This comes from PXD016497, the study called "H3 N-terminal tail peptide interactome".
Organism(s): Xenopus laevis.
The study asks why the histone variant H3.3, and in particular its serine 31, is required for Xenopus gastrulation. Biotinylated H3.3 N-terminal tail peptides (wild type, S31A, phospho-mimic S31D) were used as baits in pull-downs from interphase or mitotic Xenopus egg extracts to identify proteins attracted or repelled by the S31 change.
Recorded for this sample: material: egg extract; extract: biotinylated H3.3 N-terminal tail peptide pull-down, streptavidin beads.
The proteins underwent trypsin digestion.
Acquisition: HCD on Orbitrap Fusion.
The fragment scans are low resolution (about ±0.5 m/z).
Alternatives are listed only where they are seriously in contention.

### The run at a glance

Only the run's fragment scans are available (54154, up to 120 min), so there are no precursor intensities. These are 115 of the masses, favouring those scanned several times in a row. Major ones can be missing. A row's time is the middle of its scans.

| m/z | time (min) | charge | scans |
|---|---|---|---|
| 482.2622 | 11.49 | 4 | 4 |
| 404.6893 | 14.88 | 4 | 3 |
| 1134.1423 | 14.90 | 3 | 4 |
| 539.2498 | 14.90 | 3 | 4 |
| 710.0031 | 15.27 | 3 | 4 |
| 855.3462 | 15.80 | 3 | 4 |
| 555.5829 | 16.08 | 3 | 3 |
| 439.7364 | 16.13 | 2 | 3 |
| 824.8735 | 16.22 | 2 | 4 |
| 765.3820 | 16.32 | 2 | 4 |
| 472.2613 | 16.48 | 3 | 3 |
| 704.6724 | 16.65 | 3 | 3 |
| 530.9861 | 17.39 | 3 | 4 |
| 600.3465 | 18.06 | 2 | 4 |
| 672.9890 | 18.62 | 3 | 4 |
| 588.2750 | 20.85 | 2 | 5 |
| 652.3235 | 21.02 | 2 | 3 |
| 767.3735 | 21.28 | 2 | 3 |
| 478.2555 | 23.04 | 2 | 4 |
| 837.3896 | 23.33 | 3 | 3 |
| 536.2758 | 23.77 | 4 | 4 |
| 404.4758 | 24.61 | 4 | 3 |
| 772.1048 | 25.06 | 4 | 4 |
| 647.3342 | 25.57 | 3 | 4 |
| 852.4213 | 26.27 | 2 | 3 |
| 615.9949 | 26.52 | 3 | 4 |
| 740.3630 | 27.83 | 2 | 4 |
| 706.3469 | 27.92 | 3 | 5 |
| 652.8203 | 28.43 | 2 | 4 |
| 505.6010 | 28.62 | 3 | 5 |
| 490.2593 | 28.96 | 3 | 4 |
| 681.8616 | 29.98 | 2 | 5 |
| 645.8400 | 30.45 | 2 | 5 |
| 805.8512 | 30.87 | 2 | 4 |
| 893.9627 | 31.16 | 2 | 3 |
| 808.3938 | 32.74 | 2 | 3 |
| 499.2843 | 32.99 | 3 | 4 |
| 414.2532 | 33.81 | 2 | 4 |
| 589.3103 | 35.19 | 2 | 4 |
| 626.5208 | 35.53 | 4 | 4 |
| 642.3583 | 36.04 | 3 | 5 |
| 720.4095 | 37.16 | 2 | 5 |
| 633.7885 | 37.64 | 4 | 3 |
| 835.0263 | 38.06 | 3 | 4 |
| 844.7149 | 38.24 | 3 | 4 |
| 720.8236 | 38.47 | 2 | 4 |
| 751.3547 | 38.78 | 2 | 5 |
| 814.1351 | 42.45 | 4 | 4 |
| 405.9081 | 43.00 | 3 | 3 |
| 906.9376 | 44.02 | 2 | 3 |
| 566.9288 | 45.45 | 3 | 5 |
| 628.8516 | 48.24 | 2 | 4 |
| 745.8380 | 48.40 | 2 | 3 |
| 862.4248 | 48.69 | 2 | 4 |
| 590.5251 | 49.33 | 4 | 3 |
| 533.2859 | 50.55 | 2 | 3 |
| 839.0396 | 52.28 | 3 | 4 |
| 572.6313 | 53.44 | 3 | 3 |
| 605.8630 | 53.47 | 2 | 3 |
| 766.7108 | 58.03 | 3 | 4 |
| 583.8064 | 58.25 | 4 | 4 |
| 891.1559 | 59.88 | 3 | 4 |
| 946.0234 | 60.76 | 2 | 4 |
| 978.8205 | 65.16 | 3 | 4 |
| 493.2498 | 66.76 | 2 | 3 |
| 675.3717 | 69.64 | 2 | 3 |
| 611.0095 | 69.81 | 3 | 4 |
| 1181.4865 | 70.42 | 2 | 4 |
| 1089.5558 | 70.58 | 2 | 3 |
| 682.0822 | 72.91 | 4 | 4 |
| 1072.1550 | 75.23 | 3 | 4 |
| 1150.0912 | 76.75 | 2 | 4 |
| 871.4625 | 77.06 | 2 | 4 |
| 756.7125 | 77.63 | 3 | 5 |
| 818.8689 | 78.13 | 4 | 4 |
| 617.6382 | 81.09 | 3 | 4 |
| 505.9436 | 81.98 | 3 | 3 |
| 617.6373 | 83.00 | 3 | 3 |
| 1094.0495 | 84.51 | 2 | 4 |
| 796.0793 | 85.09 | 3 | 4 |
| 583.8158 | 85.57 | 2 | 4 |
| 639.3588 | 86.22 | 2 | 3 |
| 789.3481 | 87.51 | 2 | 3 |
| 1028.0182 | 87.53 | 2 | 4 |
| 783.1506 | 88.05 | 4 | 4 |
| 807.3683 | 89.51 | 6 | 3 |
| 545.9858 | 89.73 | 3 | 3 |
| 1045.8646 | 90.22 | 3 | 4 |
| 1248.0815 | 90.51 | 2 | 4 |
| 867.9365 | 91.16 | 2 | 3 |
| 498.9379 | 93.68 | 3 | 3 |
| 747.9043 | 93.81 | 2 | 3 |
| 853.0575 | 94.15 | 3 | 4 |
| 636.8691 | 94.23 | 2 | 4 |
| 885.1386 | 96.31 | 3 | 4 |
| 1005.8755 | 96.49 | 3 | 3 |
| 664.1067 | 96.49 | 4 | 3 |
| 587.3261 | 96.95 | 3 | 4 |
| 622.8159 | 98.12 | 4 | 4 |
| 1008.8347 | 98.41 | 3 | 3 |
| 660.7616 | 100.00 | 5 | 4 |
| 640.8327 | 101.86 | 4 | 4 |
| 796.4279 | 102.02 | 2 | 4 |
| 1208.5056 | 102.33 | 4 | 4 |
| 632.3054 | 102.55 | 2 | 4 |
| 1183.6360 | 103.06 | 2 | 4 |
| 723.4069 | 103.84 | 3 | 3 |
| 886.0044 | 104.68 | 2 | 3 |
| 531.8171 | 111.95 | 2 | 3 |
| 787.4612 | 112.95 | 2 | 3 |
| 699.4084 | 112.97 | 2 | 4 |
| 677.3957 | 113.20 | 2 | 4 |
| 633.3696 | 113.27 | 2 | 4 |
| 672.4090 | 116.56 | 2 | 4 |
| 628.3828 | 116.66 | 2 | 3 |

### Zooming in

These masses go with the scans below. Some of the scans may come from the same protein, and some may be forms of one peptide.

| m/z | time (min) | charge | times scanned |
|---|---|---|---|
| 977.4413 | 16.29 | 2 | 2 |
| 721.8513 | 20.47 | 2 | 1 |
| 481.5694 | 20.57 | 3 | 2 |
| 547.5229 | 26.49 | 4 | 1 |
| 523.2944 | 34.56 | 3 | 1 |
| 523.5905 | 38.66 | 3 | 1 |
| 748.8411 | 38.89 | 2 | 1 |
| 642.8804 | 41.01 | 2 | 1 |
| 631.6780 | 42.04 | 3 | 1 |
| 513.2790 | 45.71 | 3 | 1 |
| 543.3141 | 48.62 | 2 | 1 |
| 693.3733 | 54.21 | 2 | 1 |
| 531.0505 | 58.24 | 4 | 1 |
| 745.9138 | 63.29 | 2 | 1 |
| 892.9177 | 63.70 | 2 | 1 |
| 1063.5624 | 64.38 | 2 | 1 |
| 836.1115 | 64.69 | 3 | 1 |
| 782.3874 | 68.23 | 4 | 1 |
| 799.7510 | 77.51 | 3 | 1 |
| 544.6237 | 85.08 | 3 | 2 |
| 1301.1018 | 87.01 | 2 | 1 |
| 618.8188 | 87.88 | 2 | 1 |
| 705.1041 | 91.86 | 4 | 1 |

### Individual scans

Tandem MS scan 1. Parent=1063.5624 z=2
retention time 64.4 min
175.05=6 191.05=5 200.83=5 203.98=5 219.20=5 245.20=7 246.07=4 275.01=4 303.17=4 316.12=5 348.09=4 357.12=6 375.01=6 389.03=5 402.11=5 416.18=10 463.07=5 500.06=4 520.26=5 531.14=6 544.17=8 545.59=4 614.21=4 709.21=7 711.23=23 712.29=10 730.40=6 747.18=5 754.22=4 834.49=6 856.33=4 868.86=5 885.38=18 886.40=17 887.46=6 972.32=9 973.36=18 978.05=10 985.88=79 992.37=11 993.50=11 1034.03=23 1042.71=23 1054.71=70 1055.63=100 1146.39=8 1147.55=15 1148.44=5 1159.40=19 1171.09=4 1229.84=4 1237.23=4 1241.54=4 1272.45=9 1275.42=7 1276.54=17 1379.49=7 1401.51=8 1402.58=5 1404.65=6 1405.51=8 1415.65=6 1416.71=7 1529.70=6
Potential peptides: unknown

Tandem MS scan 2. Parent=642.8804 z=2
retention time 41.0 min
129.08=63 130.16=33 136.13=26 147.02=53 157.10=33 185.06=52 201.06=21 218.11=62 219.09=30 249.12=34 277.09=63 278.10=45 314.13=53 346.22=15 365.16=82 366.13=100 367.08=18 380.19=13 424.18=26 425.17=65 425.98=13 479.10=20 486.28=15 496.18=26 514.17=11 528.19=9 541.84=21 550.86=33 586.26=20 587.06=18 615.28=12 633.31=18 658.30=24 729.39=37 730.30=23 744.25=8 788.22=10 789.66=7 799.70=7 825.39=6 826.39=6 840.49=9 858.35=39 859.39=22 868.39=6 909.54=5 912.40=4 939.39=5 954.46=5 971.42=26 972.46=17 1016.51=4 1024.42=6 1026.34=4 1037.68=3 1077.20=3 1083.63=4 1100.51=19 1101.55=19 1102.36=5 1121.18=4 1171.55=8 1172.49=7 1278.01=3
Potential peptides:
- LAELEAALQKAK: 0.99
Explained peaks: 129.08 y1-18 | 147.02 y1 | 157.10 a2 | 185.06 b2 | 201.06 y2-17 | 218.11 y2 | 314.13 b3 | 346.22 y3 | 365.16 y7^2 | 486.28 y9^2 | 528.19 a5 | 541.84 y10-18^2 | 550.86 y10^2 | 586.26 y11^2 | 658.30 y6 | 729.39 y7 | 730.30 y7 iso1 | 840.49 y8-18 | 858.35 y8 | 859.39 y8 iso1 | 939.39 b9 | 954.46 y9-17 | 971.42 y9 | 972.46 y9 iso1 | 1083.63 y10-17 | 1100.51 y10 | 1171.55 y11 | 1172.49 y11 iso1

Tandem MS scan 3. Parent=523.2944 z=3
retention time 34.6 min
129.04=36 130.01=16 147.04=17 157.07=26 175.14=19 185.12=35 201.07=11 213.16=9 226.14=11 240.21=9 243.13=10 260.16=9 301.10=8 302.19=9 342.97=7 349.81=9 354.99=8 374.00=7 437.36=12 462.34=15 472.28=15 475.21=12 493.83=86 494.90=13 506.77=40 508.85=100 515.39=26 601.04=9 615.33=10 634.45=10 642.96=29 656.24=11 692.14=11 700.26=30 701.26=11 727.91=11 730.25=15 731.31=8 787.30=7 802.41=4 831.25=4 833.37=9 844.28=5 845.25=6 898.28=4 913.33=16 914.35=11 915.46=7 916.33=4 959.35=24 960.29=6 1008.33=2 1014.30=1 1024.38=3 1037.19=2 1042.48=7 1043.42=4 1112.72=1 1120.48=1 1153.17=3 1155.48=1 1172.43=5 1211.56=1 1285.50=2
Potential peptides:
- LAVLEENVPKEAQK: 0.99
Explained peaks: 129.04 y1-18 | 147.04 y1 | 157.07 a2 | 185.12 b2 | 302.19 y5^2 | 475.21 y4 | 642.96 y11^2 | 692.14 y12^2 | 700.26 y6 | 701.26 y6 iso1 | 727.91 y13^2 | 913.33 y8 | 914.35 y8 iso1 | 1024.38 y9-18 | 1042.48 y9 | 1043.42 y9 iso1

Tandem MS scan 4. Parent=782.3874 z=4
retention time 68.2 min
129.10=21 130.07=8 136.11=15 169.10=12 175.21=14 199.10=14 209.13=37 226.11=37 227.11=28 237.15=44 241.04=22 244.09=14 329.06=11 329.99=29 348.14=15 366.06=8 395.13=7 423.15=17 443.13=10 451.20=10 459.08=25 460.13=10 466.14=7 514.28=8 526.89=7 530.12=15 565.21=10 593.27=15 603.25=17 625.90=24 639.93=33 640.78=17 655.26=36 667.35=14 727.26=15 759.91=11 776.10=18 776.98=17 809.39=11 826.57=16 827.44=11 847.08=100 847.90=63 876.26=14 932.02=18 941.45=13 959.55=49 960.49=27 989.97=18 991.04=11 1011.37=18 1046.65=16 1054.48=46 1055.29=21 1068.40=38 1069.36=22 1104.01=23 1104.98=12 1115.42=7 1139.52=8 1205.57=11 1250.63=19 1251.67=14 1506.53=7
Potential peptides:
- [Acetyl]-SEAEAQEPEPVPQPESEPEIQKPGIAAAR: 0.90
Explained peaks: 175.21 y1 | 241.04 b2-18 | 329.99 b3 | 459.08 b4 | 460.13 b4 iso1 | 530.12 b5 | 565.21 y16^3 | 625.90 y12^2 | 639.93 y18^3 | 655.26 y7 | 847.08 y16^2 | 959.55 y18^2 | 1250.63 y12 | 1251.67 y12 iso1

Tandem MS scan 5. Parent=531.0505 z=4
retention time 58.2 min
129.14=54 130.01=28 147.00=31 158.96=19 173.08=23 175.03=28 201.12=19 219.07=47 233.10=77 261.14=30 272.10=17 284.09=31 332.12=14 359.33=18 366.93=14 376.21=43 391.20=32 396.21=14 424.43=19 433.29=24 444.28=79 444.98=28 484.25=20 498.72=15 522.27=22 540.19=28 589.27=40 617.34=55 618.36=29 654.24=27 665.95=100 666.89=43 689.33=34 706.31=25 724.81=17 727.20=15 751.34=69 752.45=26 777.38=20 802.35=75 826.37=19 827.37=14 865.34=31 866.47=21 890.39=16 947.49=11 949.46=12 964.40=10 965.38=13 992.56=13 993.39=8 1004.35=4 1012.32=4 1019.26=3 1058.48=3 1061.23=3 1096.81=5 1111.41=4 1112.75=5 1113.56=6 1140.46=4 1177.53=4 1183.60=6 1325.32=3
Potential peptides:
- KSPINAGGTLAFVNPGLTVHK: 0.99
Explained peaks: 147.00 y1 | 284.09 y2 | 376.21 y7^2 | 433.29 y8^2 | 484.25 y4 | 540.19 b5 | 654.24 y6 | 727.20 y14^2 | 751.34 y7 | 752.45 y7 iso1 | 826.37 b9 | 865.34 y8 | 866.47 y8 iso1 | 947.49 y9-17 | 964.40 y9 | 1111.41 y10 | 1140.46 b12-17

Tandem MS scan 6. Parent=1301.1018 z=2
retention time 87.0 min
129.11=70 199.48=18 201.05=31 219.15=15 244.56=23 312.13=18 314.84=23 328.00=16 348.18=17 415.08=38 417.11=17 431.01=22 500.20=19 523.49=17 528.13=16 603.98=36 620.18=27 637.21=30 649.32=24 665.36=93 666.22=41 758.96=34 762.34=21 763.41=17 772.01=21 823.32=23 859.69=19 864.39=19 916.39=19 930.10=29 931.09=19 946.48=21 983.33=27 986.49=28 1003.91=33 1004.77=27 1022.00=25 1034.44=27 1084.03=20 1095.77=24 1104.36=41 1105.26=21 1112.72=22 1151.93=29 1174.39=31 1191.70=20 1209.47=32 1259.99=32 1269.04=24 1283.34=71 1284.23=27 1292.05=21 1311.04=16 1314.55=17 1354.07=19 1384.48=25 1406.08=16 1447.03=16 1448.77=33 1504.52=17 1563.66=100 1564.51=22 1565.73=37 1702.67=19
Potential peptides: not identified

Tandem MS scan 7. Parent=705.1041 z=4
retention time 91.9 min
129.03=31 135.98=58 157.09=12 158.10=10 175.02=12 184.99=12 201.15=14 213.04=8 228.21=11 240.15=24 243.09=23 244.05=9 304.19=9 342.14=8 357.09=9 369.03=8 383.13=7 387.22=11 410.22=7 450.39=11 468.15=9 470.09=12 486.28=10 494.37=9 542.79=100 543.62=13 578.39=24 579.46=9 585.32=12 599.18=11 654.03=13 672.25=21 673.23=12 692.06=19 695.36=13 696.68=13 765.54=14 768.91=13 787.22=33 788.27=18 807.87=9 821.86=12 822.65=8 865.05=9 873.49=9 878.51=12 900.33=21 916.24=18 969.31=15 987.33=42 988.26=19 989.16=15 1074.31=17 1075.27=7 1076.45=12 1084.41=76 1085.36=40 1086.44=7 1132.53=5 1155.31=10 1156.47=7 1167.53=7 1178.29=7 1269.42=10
Potential peptides:
- GSIEVLIKEYSSELNAPSLDSDSHAR: 0.99
Explained peaks: 135.98 imm Y | 175.02 y1 | 240.15 b3-18 | 369.03 b4-18 | 383.13 y3 | 387.22 b4 | 468.15 b5-18 | 470.09 y4 | 486.28 b5 | 494.37 y9^2 | 542.79 y10^2 | 578.39 y11^2 | 585.32 y5 | 599.18 b6 | 654.03 b12^2 or y18-18^3 | 672.25 y6 | 673.23 y6 iso1 | 692.06 y13^2 | 787.22 y7 | 788.27 y7 iso1 | 900.33 y8 | 969.31 y9-18 | 987.33 y9 | 988.26 y9 iso1 | 1084.41 y10 | 1085.36 y10 iso1 | 1132.53 b10 | 1155.31 y11 | 1156.47 y11 iso1 | 1269.42 y12

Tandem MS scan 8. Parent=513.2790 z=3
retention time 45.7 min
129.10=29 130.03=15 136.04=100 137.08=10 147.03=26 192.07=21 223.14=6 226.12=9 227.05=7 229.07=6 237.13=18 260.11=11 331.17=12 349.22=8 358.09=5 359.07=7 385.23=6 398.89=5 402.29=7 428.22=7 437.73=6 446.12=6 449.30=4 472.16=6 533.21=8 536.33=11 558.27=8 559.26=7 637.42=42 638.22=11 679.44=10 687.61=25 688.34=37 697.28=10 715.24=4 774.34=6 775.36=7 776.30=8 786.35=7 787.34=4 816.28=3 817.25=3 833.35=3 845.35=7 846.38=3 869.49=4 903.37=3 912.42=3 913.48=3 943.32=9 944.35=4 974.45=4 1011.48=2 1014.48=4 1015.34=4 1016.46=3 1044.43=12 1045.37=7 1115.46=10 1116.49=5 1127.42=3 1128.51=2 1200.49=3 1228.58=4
Potential peptides:
- YTTRLQSEIDALK: 0.99
Explained peaks: 129.10 y1-18 | 136.04 imm Y | 147.03 y1 | 237.13 a2 | 260.11 y2 | 331.17 y3 | 428.22 y4-18 | 446.12 y4 | 637.42 y11^2 | 688.34 y6 | 775.36 y7 | 833.35 b7-17 | 903.37 y8

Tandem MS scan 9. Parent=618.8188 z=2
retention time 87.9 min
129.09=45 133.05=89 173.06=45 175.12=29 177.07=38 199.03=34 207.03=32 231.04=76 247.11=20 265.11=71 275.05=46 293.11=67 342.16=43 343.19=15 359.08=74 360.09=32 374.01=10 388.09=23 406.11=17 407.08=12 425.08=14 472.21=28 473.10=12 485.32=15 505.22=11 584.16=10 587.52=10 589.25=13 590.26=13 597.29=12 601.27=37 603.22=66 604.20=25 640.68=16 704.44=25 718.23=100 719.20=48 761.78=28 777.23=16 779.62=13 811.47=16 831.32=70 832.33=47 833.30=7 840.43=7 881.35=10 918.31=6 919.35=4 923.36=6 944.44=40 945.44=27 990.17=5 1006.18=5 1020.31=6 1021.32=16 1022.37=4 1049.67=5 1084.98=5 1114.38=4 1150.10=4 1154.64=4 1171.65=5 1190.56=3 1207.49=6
Potential peptides:
- EYLLDMIPSR: 0.99
Explained peaks: 175.12 y1 | 265.11 a2 | 275.05 b2-18 | 293.11 b2 | 359.08 y3 | 388.09 b3-18 | 406.11 b3 | 472.21 y4 | 603.22 y5 | 604.20 y5 iso1 | 718.23 y6 | 719.20 y6 iso1 | 831.32 y7 | 832.33 y7 iso1 | 944.44 y8 | 945.44 y8 iso1

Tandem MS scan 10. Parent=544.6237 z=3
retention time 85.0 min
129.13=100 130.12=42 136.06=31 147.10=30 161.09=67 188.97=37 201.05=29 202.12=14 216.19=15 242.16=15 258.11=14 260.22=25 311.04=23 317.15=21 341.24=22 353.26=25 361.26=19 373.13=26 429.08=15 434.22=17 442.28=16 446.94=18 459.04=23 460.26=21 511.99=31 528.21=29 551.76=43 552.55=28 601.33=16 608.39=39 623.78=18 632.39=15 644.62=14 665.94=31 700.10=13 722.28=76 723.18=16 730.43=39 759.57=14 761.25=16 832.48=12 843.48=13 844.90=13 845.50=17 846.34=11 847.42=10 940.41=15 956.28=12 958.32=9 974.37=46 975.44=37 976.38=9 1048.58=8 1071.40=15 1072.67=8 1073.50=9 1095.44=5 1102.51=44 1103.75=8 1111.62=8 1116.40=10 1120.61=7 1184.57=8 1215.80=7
Potential peptides:
- GMLDIKEDEDLLLK: 0.99
Explained peaks: 129.13 y1-18 | 147.10 y1 | 161.09 a2 | 188.97 b2 | 242.16 y2-18 | 260.22 y2 | 373.13 y3 | 551.76 y9^2 | 601.33 y5 | 608.39 y10^2 | 665.94 y11^2 | 722.28 y12^2 | 730.43 y6 | 845.50 y7 | 846.34 y7 iso1 | 974.37 y8 | 1102.51 y9 | 1215.80 y10

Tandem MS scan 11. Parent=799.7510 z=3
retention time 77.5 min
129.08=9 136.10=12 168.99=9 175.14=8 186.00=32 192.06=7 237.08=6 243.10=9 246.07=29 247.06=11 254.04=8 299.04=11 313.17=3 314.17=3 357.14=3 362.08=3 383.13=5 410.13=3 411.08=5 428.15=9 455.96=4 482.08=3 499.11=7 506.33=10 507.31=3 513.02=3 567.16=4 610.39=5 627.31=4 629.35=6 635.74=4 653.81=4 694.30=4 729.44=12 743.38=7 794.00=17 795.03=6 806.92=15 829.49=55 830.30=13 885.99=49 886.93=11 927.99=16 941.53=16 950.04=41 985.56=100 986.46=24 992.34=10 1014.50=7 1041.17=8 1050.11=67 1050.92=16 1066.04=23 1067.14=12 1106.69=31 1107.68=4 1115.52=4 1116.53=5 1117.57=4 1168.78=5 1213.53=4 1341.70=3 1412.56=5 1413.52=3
Potential peptides:
- ANLEAQIAEAEERGELALKDAR: 0.99
Explained peaks: 168.99 b2-17 | 175.14 y1 | 186.00 b2 | 246.07 y2 | 299.04 b3 | 410.13 b4-18 | 411.08 b4-17 | 428.15 b4 | 482.08 b5-17 | 499.11 b5 | 506.33 b10^2 | 627.31 b6 | 629.35 y11^2 | 729.44 y13^2 | 829.49 y15^2 | 885.99 y16^2 | 950.04 y17^2 | 985.56 y18^2 | 1041.17 y19-18^2 | 1050.11 y19^2 | 1106.69 y20^2

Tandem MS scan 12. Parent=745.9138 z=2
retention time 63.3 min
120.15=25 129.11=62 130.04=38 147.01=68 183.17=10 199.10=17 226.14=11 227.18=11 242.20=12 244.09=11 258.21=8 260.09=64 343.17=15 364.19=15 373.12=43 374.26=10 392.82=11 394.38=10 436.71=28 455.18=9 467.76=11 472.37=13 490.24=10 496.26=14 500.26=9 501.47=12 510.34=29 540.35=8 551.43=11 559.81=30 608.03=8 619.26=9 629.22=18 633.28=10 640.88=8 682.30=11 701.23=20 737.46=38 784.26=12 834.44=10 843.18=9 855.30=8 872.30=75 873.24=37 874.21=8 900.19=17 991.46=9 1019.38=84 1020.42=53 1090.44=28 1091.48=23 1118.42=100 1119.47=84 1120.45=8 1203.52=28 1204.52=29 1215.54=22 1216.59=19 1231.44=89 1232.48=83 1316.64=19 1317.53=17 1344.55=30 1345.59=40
Potential peptides:
- RTELENEFVLLK: 0.99
Explained peaks: 129.11 a1 or y1-18 | 147.01 y1 | 260.09 y2 | 373.12 y3 | 374.26 y3 iso1 | 436.71 b7^2 | 455.18 y4-17 | 472.37 y4 | 496.26 y8^2 | 500.26 b4 | 510.34 b8^2 | 559.81 b9^2 | 619.26 y5 | 629.22 b5 | 855.30 b7-17 | 872.30 b7 | 873.24 b7 iso1 | 991.46 y8 | 1019.38 b8 | 1020.42 b8 iso1 | 1090.44 a9 | 1118.42 b9 | 1119.47 b9 iso1 | 1203.52 a10 | 1215.54 y10-18 | 1216.59 y10-18 iso1 | 1231.44 b10 | 1232.48 b10 iso1 | 1316.64 y11-18 or a11 | 1344.55 b11

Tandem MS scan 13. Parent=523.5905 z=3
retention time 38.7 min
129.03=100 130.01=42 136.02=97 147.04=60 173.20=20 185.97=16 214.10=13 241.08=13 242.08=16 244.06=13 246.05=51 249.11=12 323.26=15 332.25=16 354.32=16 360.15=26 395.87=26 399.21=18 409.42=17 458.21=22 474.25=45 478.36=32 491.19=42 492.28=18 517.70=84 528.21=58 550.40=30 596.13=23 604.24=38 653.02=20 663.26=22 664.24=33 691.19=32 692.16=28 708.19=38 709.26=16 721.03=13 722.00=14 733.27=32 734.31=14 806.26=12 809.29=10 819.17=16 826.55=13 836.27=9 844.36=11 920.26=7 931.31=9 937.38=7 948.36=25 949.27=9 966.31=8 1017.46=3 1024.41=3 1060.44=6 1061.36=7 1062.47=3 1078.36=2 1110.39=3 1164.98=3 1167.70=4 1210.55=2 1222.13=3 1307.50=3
Potential peptides:
- QMREYQELMNVK: 0.99
Explained peaks: 129.03 y1-18 | 136.02 imm Y | 147.04 y1 | 242.08 b2-18 | 246.05 y2 | 360.15 y3 | 474.25 b7-18^2 | 491.19 y4 | 492.28 y4 iso1 | 517.70 precursor-18^3 | 596.13 b9-18^2 | 604.24 y5 | 691.19 b5-17 | 708.19 b5 | 709.26 b5 iso1 | 721.03 y11^2 | 733.27 y6 | 734.31 y6 iso1 | 836.27 b6 | 844.36 y7-17 | 1024.41 y8 | 1060.44 b8-18 | 1061.36 b8-17 | 1062.47 b8-17 iso1 | 1078.36 b8

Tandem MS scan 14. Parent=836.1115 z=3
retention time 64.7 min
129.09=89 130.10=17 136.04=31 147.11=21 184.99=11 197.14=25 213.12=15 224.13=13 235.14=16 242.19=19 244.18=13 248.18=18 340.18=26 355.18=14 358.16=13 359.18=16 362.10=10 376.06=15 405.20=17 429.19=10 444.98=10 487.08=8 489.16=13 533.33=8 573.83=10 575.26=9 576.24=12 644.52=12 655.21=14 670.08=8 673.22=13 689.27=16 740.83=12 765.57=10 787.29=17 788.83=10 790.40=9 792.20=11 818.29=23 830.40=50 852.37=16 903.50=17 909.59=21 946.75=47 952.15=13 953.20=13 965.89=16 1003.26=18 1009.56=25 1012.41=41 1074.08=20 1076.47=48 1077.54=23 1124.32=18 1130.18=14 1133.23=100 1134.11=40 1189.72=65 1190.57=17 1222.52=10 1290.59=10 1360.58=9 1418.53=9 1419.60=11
Potential peptides:
- KLLEGEESRLESGFQNLSIQTK: 0.99
Explained peaks: 129.09 y1-18 | 147.11 y1 | 224.13 b2-18 | 242.19 b2 | 248.18 y2 | 355.18 b3 | 358.16 y3-18 | 359.18 y3-17 | 376.06 y3 | 429.19 b11^3 | 489.16 y4 | 576.24 y5 | 644.52 b17^3 | 689.27 y6 | 788.83 b14^2 | 830.40 precursor-18^3 | 852.37 b15^2 | 909.59 b16^2 | 965.89 b17^2 | 1009.56 b18^2 | 1012.41 y18^2 | 1076.47 y19^2 | 1130.18 b20^2 | 1133.23 y20^2 | 1189.72 y21^2 | 1222.52 y11

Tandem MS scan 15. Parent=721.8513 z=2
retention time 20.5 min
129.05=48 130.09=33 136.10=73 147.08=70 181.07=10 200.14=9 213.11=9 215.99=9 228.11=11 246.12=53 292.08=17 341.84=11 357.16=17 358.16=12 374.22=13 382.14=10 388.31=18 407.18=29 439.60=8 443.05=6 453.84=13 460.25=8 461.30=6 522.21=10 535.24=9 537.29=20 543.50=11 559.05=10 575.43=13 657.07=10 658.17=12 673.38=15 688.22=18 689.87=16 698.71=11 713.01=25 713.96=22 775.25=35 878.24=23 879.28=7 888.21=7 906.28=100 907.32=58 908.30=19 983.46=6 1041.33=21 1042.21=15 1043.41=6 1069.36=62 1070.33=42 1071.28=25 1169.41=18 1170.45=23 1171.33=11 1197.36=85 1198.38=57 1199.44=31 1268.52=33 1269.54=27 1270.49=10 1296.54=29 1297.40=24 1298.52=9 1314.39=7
Potential peptides:
- SRSEVESMYQVK: 0.99
Explained peaks: 129.05 y1-18 | 136.10 imm Y | 147.08 y1 | 215.99 a2 | 228.11 y2-18 | 246.12 y2 | 357.16 y3-17 | 374.22 y3 | 388.31 b7^2 | 443.05 b4-17 | 453.84 b8^2 | 460.25 b4 | 535.24 b9^2 | 537.29 y4 | 559.05 b5 | 688.22 b6 | 713.01 precursor-18^2 | 775.25 b7 | 888.21 b8-18 | 906.28 b8 | 907.32 b8 iso1 | 983.46 y8 | 1041.33 a9 | 1069.36 b9 | 1070.33 b9 iso1 | 1169.41 a10 | 1197.36 b10 | 1198.38 b10 iso1 | 1199.44 y10 | 1296.54 b11 | 1297.40 b11 iso1

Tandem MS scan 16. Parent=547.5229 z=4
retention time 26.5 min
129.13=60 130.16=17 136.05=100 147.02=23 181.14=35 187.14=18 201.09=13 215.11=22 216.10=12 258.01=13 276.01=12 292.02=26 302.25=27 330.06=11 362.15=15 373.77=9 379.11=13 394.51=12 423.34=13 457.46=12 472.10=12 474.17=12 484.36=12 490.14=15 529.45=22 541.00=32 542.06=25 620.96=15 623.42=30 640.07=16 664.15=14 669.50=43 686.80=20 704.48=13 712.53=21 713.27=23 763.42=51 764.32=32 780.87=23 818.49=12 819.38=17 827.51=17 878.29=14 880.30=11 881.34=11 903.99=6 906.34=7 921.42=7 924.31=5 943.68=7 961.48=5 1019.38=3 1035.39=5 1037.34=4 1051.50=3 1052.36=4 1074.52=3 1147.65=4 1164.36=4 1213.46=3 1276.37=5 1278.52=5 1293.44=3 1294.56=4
Potential peptides:
- YQELQTSAGRYGDDLKNTK: 0.95
Explained peaks: 129.13 y1-18 | 136.05 imm Y | 147.02 y1 | 292.02 b2 | 302.25 y5^2 | 362.15 y3 | 490.14 y4 or b9^2 | 669.50 y12^2 | 713.27 y13^2 | 763.42 y14^2 or b6 | 818.49 y15-18^2 | 827.51 y15^2 | 921.42 b8 | 1035.39 y9-18

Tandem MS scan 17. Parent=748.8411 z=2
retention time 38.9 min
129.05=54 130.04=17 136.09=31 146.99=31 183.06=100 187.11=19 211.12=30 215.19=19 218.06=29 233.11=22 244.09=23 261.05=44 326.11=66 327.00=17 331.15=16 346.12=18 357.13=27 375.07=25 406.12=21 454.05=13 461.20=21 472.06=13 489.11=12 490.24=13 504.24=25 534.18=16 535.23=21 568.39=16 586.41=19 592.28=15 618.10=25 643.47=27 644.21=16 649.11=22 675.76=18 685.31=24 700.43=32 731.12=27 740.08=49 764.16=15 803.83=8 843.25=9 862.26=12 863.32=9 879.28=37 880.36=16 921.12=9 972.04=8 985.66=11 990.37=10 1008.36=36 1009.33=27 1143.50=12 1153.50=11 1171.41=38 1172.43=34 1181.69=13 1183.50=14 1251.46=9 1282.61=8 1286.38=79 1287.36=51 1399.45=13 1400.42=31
Potential peptides:
- PLDYEDDDKTSAK: 0.99
Explained peaks: 129.05 y1-18 | 136.09 imm Y | 146.99 y1 | 183.06 a2 | 211.12 b2 | 218.06 y2 | 326.11 b3 | 406.12 y4 | 461.20 a4 | 489.11 b4 | 534.18 y5 | 586.41 y10^2 | 618.10 b5 | 675.76 b12^2 | 700.43 y12^2 | 740.08 precursor-18^2 | 764.16 y7 | 862.26 y8-17 | 879.28 y8 | 880.36 y8 iso1 | 990.37 y9-18 | 1008.36 y9 | 1009.33 y9 iso1 | 1171.41 y10 | 1172.43 y10 iso1 | 1251.46 a11 | 1286.38 y11 | 1287.36 y11 iso1 | 1399.45 y12

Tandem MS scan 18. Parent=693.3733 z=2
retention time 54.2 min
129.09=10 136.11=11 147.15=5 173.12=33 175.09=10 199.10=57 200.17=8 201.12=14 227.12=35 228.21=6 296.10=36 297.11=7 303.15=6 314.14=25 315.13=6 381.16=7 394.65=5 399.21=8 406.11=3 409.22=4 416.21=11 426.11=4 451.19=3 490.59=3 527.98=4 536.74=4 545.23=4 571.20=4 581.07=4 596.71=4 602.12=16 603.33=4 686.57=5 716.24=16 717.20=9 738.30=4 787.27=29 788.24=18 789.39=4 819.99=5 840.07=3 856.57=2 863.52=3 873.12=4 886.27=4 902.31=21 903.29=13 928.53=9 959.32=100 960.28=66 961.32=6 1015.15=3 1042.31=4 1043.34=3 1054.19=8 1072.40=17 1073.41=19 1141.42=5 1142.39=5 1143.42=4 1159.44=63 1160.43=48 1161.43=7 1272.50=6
Potential peptides:
- LLSIGDANGEIQR: 0.99
Explained peaks: 175.09 y1 | 199.10 a2 | 227.12 b2 | 296.10 b3-18 | 303.15 y2 | 314.14 b3 | 399.21 a4 | 409.22 b4-18 | 416.21 y3 | 536.74 y10^2 | 545.23 y4 | 602.12 y5 | 716.24 y6 | 717.20 y6 iso1 | 787.27 y7 | 788.24 y7 iso1 | 902.31 y8 | 903.29 y8 iso1 | 959.32 y9 | 960.28 y9 iso1 | 1072.40 y10 | 1141.42 y11-18 | 1159.44 y11 | 1160.43 y11 iso1 | 1272.50 y12

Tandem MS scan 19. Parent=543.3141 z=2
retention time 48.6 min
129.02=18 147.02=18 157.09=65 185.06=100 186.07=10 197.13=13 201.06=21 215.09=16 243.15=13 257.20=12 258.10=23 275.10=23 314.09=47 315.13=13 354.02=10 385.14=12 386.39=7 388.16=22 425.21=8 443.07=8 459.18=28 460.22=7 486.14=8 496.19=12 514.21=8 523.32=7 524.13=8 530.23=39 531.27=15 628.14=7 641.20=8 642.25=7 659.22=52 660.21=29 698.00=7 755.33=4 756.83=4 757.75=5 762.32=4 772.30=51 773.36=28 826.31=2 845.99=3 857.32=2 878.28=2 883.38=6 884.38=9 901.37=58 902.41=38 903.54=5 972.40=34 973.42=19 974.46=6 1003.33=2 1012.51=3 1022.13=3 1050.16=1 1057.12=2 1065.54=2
Compared with scan 2, the neutral mass is about 199.13 Da lighter. Recurring here: scan 2's b2, b3 and y1. Moved by the same mass: scan 2's y6 to 459.18 (y4 here), y7 to 530.23 (y5 here), y8 to 659.22 (y6 here), y9 to 772.30 (y7 here), y10 to 901.37 (y8 here).
Potential peptides:
- LAELEAALQK: 0.99
Explained peaks: 129.02 y1-18 | 147.02 y1 | 157.09 a2 | 185.06 b2 | 258.10 y2-17 | 275.10 y2 | 314.09 b3 | 388.16 y3 | 459.18 y4 | 460.22 y4 iso1 | 530.23 y5 | 531.27 y5 iso1 | 641.20 y6-18 | 659.22 y6 | 660.21 y6 iso1 | 755.33 y7-17 | 772.30 y7 | 773.36 y7 iso1 | 883.38 y8-18 | 884.38 y8-17 | 901.37 y8 | 902.41 y8 iso1 | 972.40 y9 | 973.42 y9 iso1

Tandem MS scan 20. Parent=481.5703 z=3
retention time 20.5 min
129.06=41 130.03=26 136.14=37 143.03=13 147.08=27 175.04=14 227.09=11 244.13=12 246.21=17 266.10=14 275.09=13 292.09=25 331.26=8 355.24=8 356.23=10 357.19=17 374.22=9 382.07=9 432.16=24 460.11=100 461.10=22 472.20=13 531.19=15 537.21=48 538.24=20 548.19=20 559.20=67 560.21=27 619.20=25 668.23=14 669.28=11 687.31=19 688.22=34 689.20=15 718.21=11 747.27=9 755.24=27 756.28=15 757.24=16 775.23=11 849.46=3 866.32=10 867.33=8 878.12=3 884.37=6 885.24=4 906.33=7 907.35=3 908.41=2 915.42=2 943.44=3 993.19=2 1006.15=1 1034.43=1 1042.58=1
The same neutral mass as scan 15, in a different charge state and at about the same time. Recurring here: scan 15's b5, b6, b7, b8, y1, y2, y3 and y4.
Potential peptides:
- SRSEVESMYQVK: 0.99
Explained peaks: 129.06 y1-18 | 136.14 imm Y | 147.08 y1 | 227.09 b2-17 | 244.13 b2 | 246.21 y2 | 331.26 b3 | 356.23 y3-18 | 374.22 y3 | 432.16 a4 | 460.11 b4 | 461.10 b4 iso1 | 531.19 a5 | 537.21 y4 | 538.24 y4 iso1 | 559.20 b5 | 560.21 b5 iso1 | 668.23 y5 | 688.22 b6 | 689.20 b6 iso1 | 755.24 y6 | 756.28 y6 iso1 | 757.24 b7-18 | 775.23 b7 | 866.32 y7-18 | 884.37 y7 | 885.24 y7 iso1 | 906.33 b8 | 907.35 b8 iso1

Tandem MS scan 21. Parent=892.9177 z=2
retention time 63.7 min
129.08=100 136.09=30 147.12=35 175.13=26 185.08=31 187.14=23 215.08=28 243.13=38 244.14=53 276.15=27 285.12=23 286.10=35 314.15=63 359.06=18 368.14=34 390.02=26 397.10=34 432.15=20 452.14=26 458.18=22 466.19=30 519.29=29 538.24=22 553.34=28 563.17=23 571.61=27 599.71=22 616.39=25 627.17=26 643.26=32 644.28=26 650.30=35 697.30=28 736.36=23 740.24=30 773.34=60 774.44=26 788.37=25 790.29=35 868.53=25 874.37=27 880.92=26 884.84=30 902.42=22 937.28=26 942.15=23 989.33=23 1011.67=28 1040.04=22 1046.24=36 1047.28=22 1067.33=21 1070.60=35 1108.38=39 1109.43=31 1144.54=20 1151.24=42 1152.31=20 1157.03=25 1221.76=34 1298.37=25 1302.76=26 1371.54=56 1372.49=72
Potential peptides: no confident match

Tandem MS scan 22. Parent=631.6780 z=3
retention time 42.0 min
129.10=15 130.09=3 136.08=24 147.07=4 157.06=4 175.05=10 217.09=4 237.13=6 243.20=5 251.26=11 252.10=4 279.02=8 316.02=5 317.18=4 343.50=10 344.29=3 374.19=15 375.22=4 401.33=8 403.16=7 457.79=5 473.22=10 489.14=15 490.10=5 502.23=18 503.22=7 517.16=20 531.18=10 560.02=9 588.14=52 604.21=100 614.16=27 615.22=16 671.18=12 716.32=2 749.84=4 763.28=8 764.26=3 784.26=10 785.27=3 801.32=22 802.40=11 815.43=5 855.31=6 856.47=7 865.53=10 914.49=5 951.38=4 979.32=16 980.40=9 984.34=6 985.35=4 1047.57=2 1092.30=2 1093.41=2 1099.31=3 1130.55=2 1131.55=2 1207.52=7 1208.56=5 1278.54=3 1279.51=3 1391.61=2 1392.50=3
Relative to scan 8, the neutral mass is about 355.20 Da heavier. Shifted by that mass: scan 8's y1 to 502.23 (y4 here), y4 to 801.32 (y7 here), y7 to 1130.55 (y10 here).
Potential peptides:
- YTTRLQSEIDALKAQR: 0.99
Explained peaks: 136.08 imm Y | 157.06 y1-18 | 175.05 y1 | 237.13 a2 | 343.50 y6^2 | 374.19 y3 | 375.22 y3 iso1 | 401.33 y7^2 | 502.23 y4 | 503.22 y4 iso1 | 531.18 b14^3 | 604.21 b10^2 | 763.28 b6 | 784.26 y7-17 | 785.27 y7-17 iso1 | 801.32 y7 | 802.40 y7 iso1 | 856.47 y15-18^2 | 865.53 y15^2 | 914.49 y8 | 979.32 b8 | 980.40 b8 iso1 | 1092.30 b9 | 1130.55 y10 | 1207.52 b10 | 1208.56 b10 iso1 | 1278.54 b11 | 1279.51 b11 iso1 | 1391.61 b12 | 1392.50 b12 iso1

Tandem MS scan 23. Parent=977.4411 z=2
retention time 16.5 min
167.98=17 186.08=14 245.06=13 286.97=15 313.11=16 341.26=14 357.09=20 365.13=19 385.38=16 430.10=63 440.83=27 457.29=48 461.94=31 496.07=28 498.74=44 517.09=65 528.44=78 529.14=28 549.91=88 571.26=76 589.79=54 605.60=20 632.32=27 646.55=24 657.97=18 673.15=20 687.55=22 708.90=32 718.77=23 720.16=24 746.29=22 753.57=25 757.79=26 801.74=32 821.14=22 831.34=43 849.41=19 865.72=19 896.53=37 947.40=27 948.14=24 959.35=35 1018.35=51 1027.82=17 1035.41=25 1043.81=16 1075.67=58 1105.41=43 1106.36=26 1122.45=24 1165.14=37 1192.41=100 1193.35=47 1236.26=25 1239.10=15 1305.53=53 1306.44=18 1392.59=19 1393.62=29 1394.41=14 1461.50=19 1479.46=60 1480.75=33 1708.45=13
Potential peptides:
- GSTGTASSLSSANSNDSPASR: 0.99
Explained peaks: 245.06 y2-17 | 430.10 y4 | 517.09 y5 | 632.32 y6 | 746.29 y7 | 831.34 b10-18 | 849.41 b10 | 947.40 y9 | 1018.35 y10 | 1105.41 y11 | 1106.36 y11 iso1 | 1192.41 y12 | 1193.35 y12 iso1 | 1305.53 y13 | 1306.44 y13 iso1 | 1392.59 y14 | 1461.50 y15-18 | 1479.46 y15

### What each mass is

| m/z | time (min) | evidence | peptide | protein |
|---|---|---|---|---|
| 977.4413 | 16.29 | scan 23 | GSTGTASSLSSANSNDSPASR | GATA-type domain-containing protein (A0A974E1G0) |
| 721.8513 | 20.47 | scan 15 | SRSEVESMYQVK | a variant or close relative of Keratin, type II cytoskeletal 8 (P08776) |
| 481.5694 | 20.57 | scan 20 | SRSEVESMYQVK | a variant or close relative of Keratin, type II cytoskeletal 8 (P08776) |
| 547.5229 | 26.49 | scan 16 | YQELQTSAGRYGDDLKNTK | Keratin, type II cytoskeletal 8 (P08776) (or a close relative) |
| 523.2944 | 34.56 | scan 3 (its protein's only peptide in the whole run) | LAVLEENVPKEAQK | ccnb1.S (rests on one peptide) |
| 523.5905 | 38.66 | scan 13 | QMREYQELMNVK | a variant or close relative of Keratin, type II cytoskeletal 8 (P08776) |
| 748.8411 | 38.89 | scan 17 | PLDYEDDDKTSAK | rbm25.S |
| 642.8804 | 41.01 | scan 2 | LAELEAALQKAK | Keratin, type II cytoskeletal 8 (P08776) (or a close relative) |
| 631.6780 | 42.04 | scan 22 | YTTRLQSEIDALKAQR | Keratin, type II cytoskeletal 8 (P08776) (or a close relative) |
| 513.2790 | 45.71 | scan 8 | YTTRLQSEIDALK | Keratin, type II cytoskeletal 8 (P08776) (or a close relative) |
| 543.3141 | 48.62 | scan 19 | LAELEAALQK | Keratin, type II cytoskeletal 8 (P08776) (or a close relative) |
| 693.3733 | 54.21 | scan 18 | LLSIGDANGEIQR | carm1 |
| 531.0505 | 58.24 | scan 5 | KSPINAGGTLAFVNPGLTVHK | GATA-type domain-containing protein (A0A974E1G0) |
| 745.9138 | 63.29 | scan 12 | RTELENEFVLLK | Keratin, type II cytoskeletal 8 (P08776) (or a close relative) |
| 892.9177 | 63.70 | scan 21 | unknown | - |
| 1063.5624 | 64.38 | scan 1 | unknown | - |
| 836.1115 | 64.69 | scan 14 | KLLEGEESRLESGFQNLSIQTK | Keratin, type II cytoskeletal 8 (P08776) (or a close relative) |
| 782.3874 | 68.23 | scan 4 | [Acetyl]-SEAEAQEPEPVPQPESEPEIQKPGIAAAR | ybx2-a |
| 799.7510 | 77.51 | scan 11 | ANLEAQIAEAEERGELALKDAR | Keratin, type II cytoskeletal 8 (P08776) (or a close relative) |
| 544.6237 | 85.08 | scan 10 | GMLDIKEDEDLLLK | GATA-type domain-containing protein (A0A974E1G0) |
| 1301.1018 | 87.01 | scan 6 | unknown | - |
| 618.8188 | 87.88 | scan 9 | EYLLDMIPSR | GATA-type domain-containing protein (A0A974E1G0) |
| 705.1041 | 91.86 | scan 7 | GSIEVLIKEYSSELNAPSLDSDSHAR | rbm25.S |

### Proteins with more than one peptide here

- Scans 2, 8, 11, 12, 13, 14, 15, 16, 19, 20 and 22: 10 peptides of Keratin, type II cytoskeletal 8 (P08776) or of its close relatives.
- Scans 5, 9, 10 and 23: 4 peptides of GATA-type domain-containing protein (XELAEV_18006614mg, A0A974E1G0). These scans cover residues 34-47, 282-302, 511-531 and 540-549 of its 558 residues.
- Scans 7 and 17: 2 peptides of RNA-binding protein 25 (rbm25.S, Q08B25). These scans cover residues 206-231 and 685-697 of its 814 residues.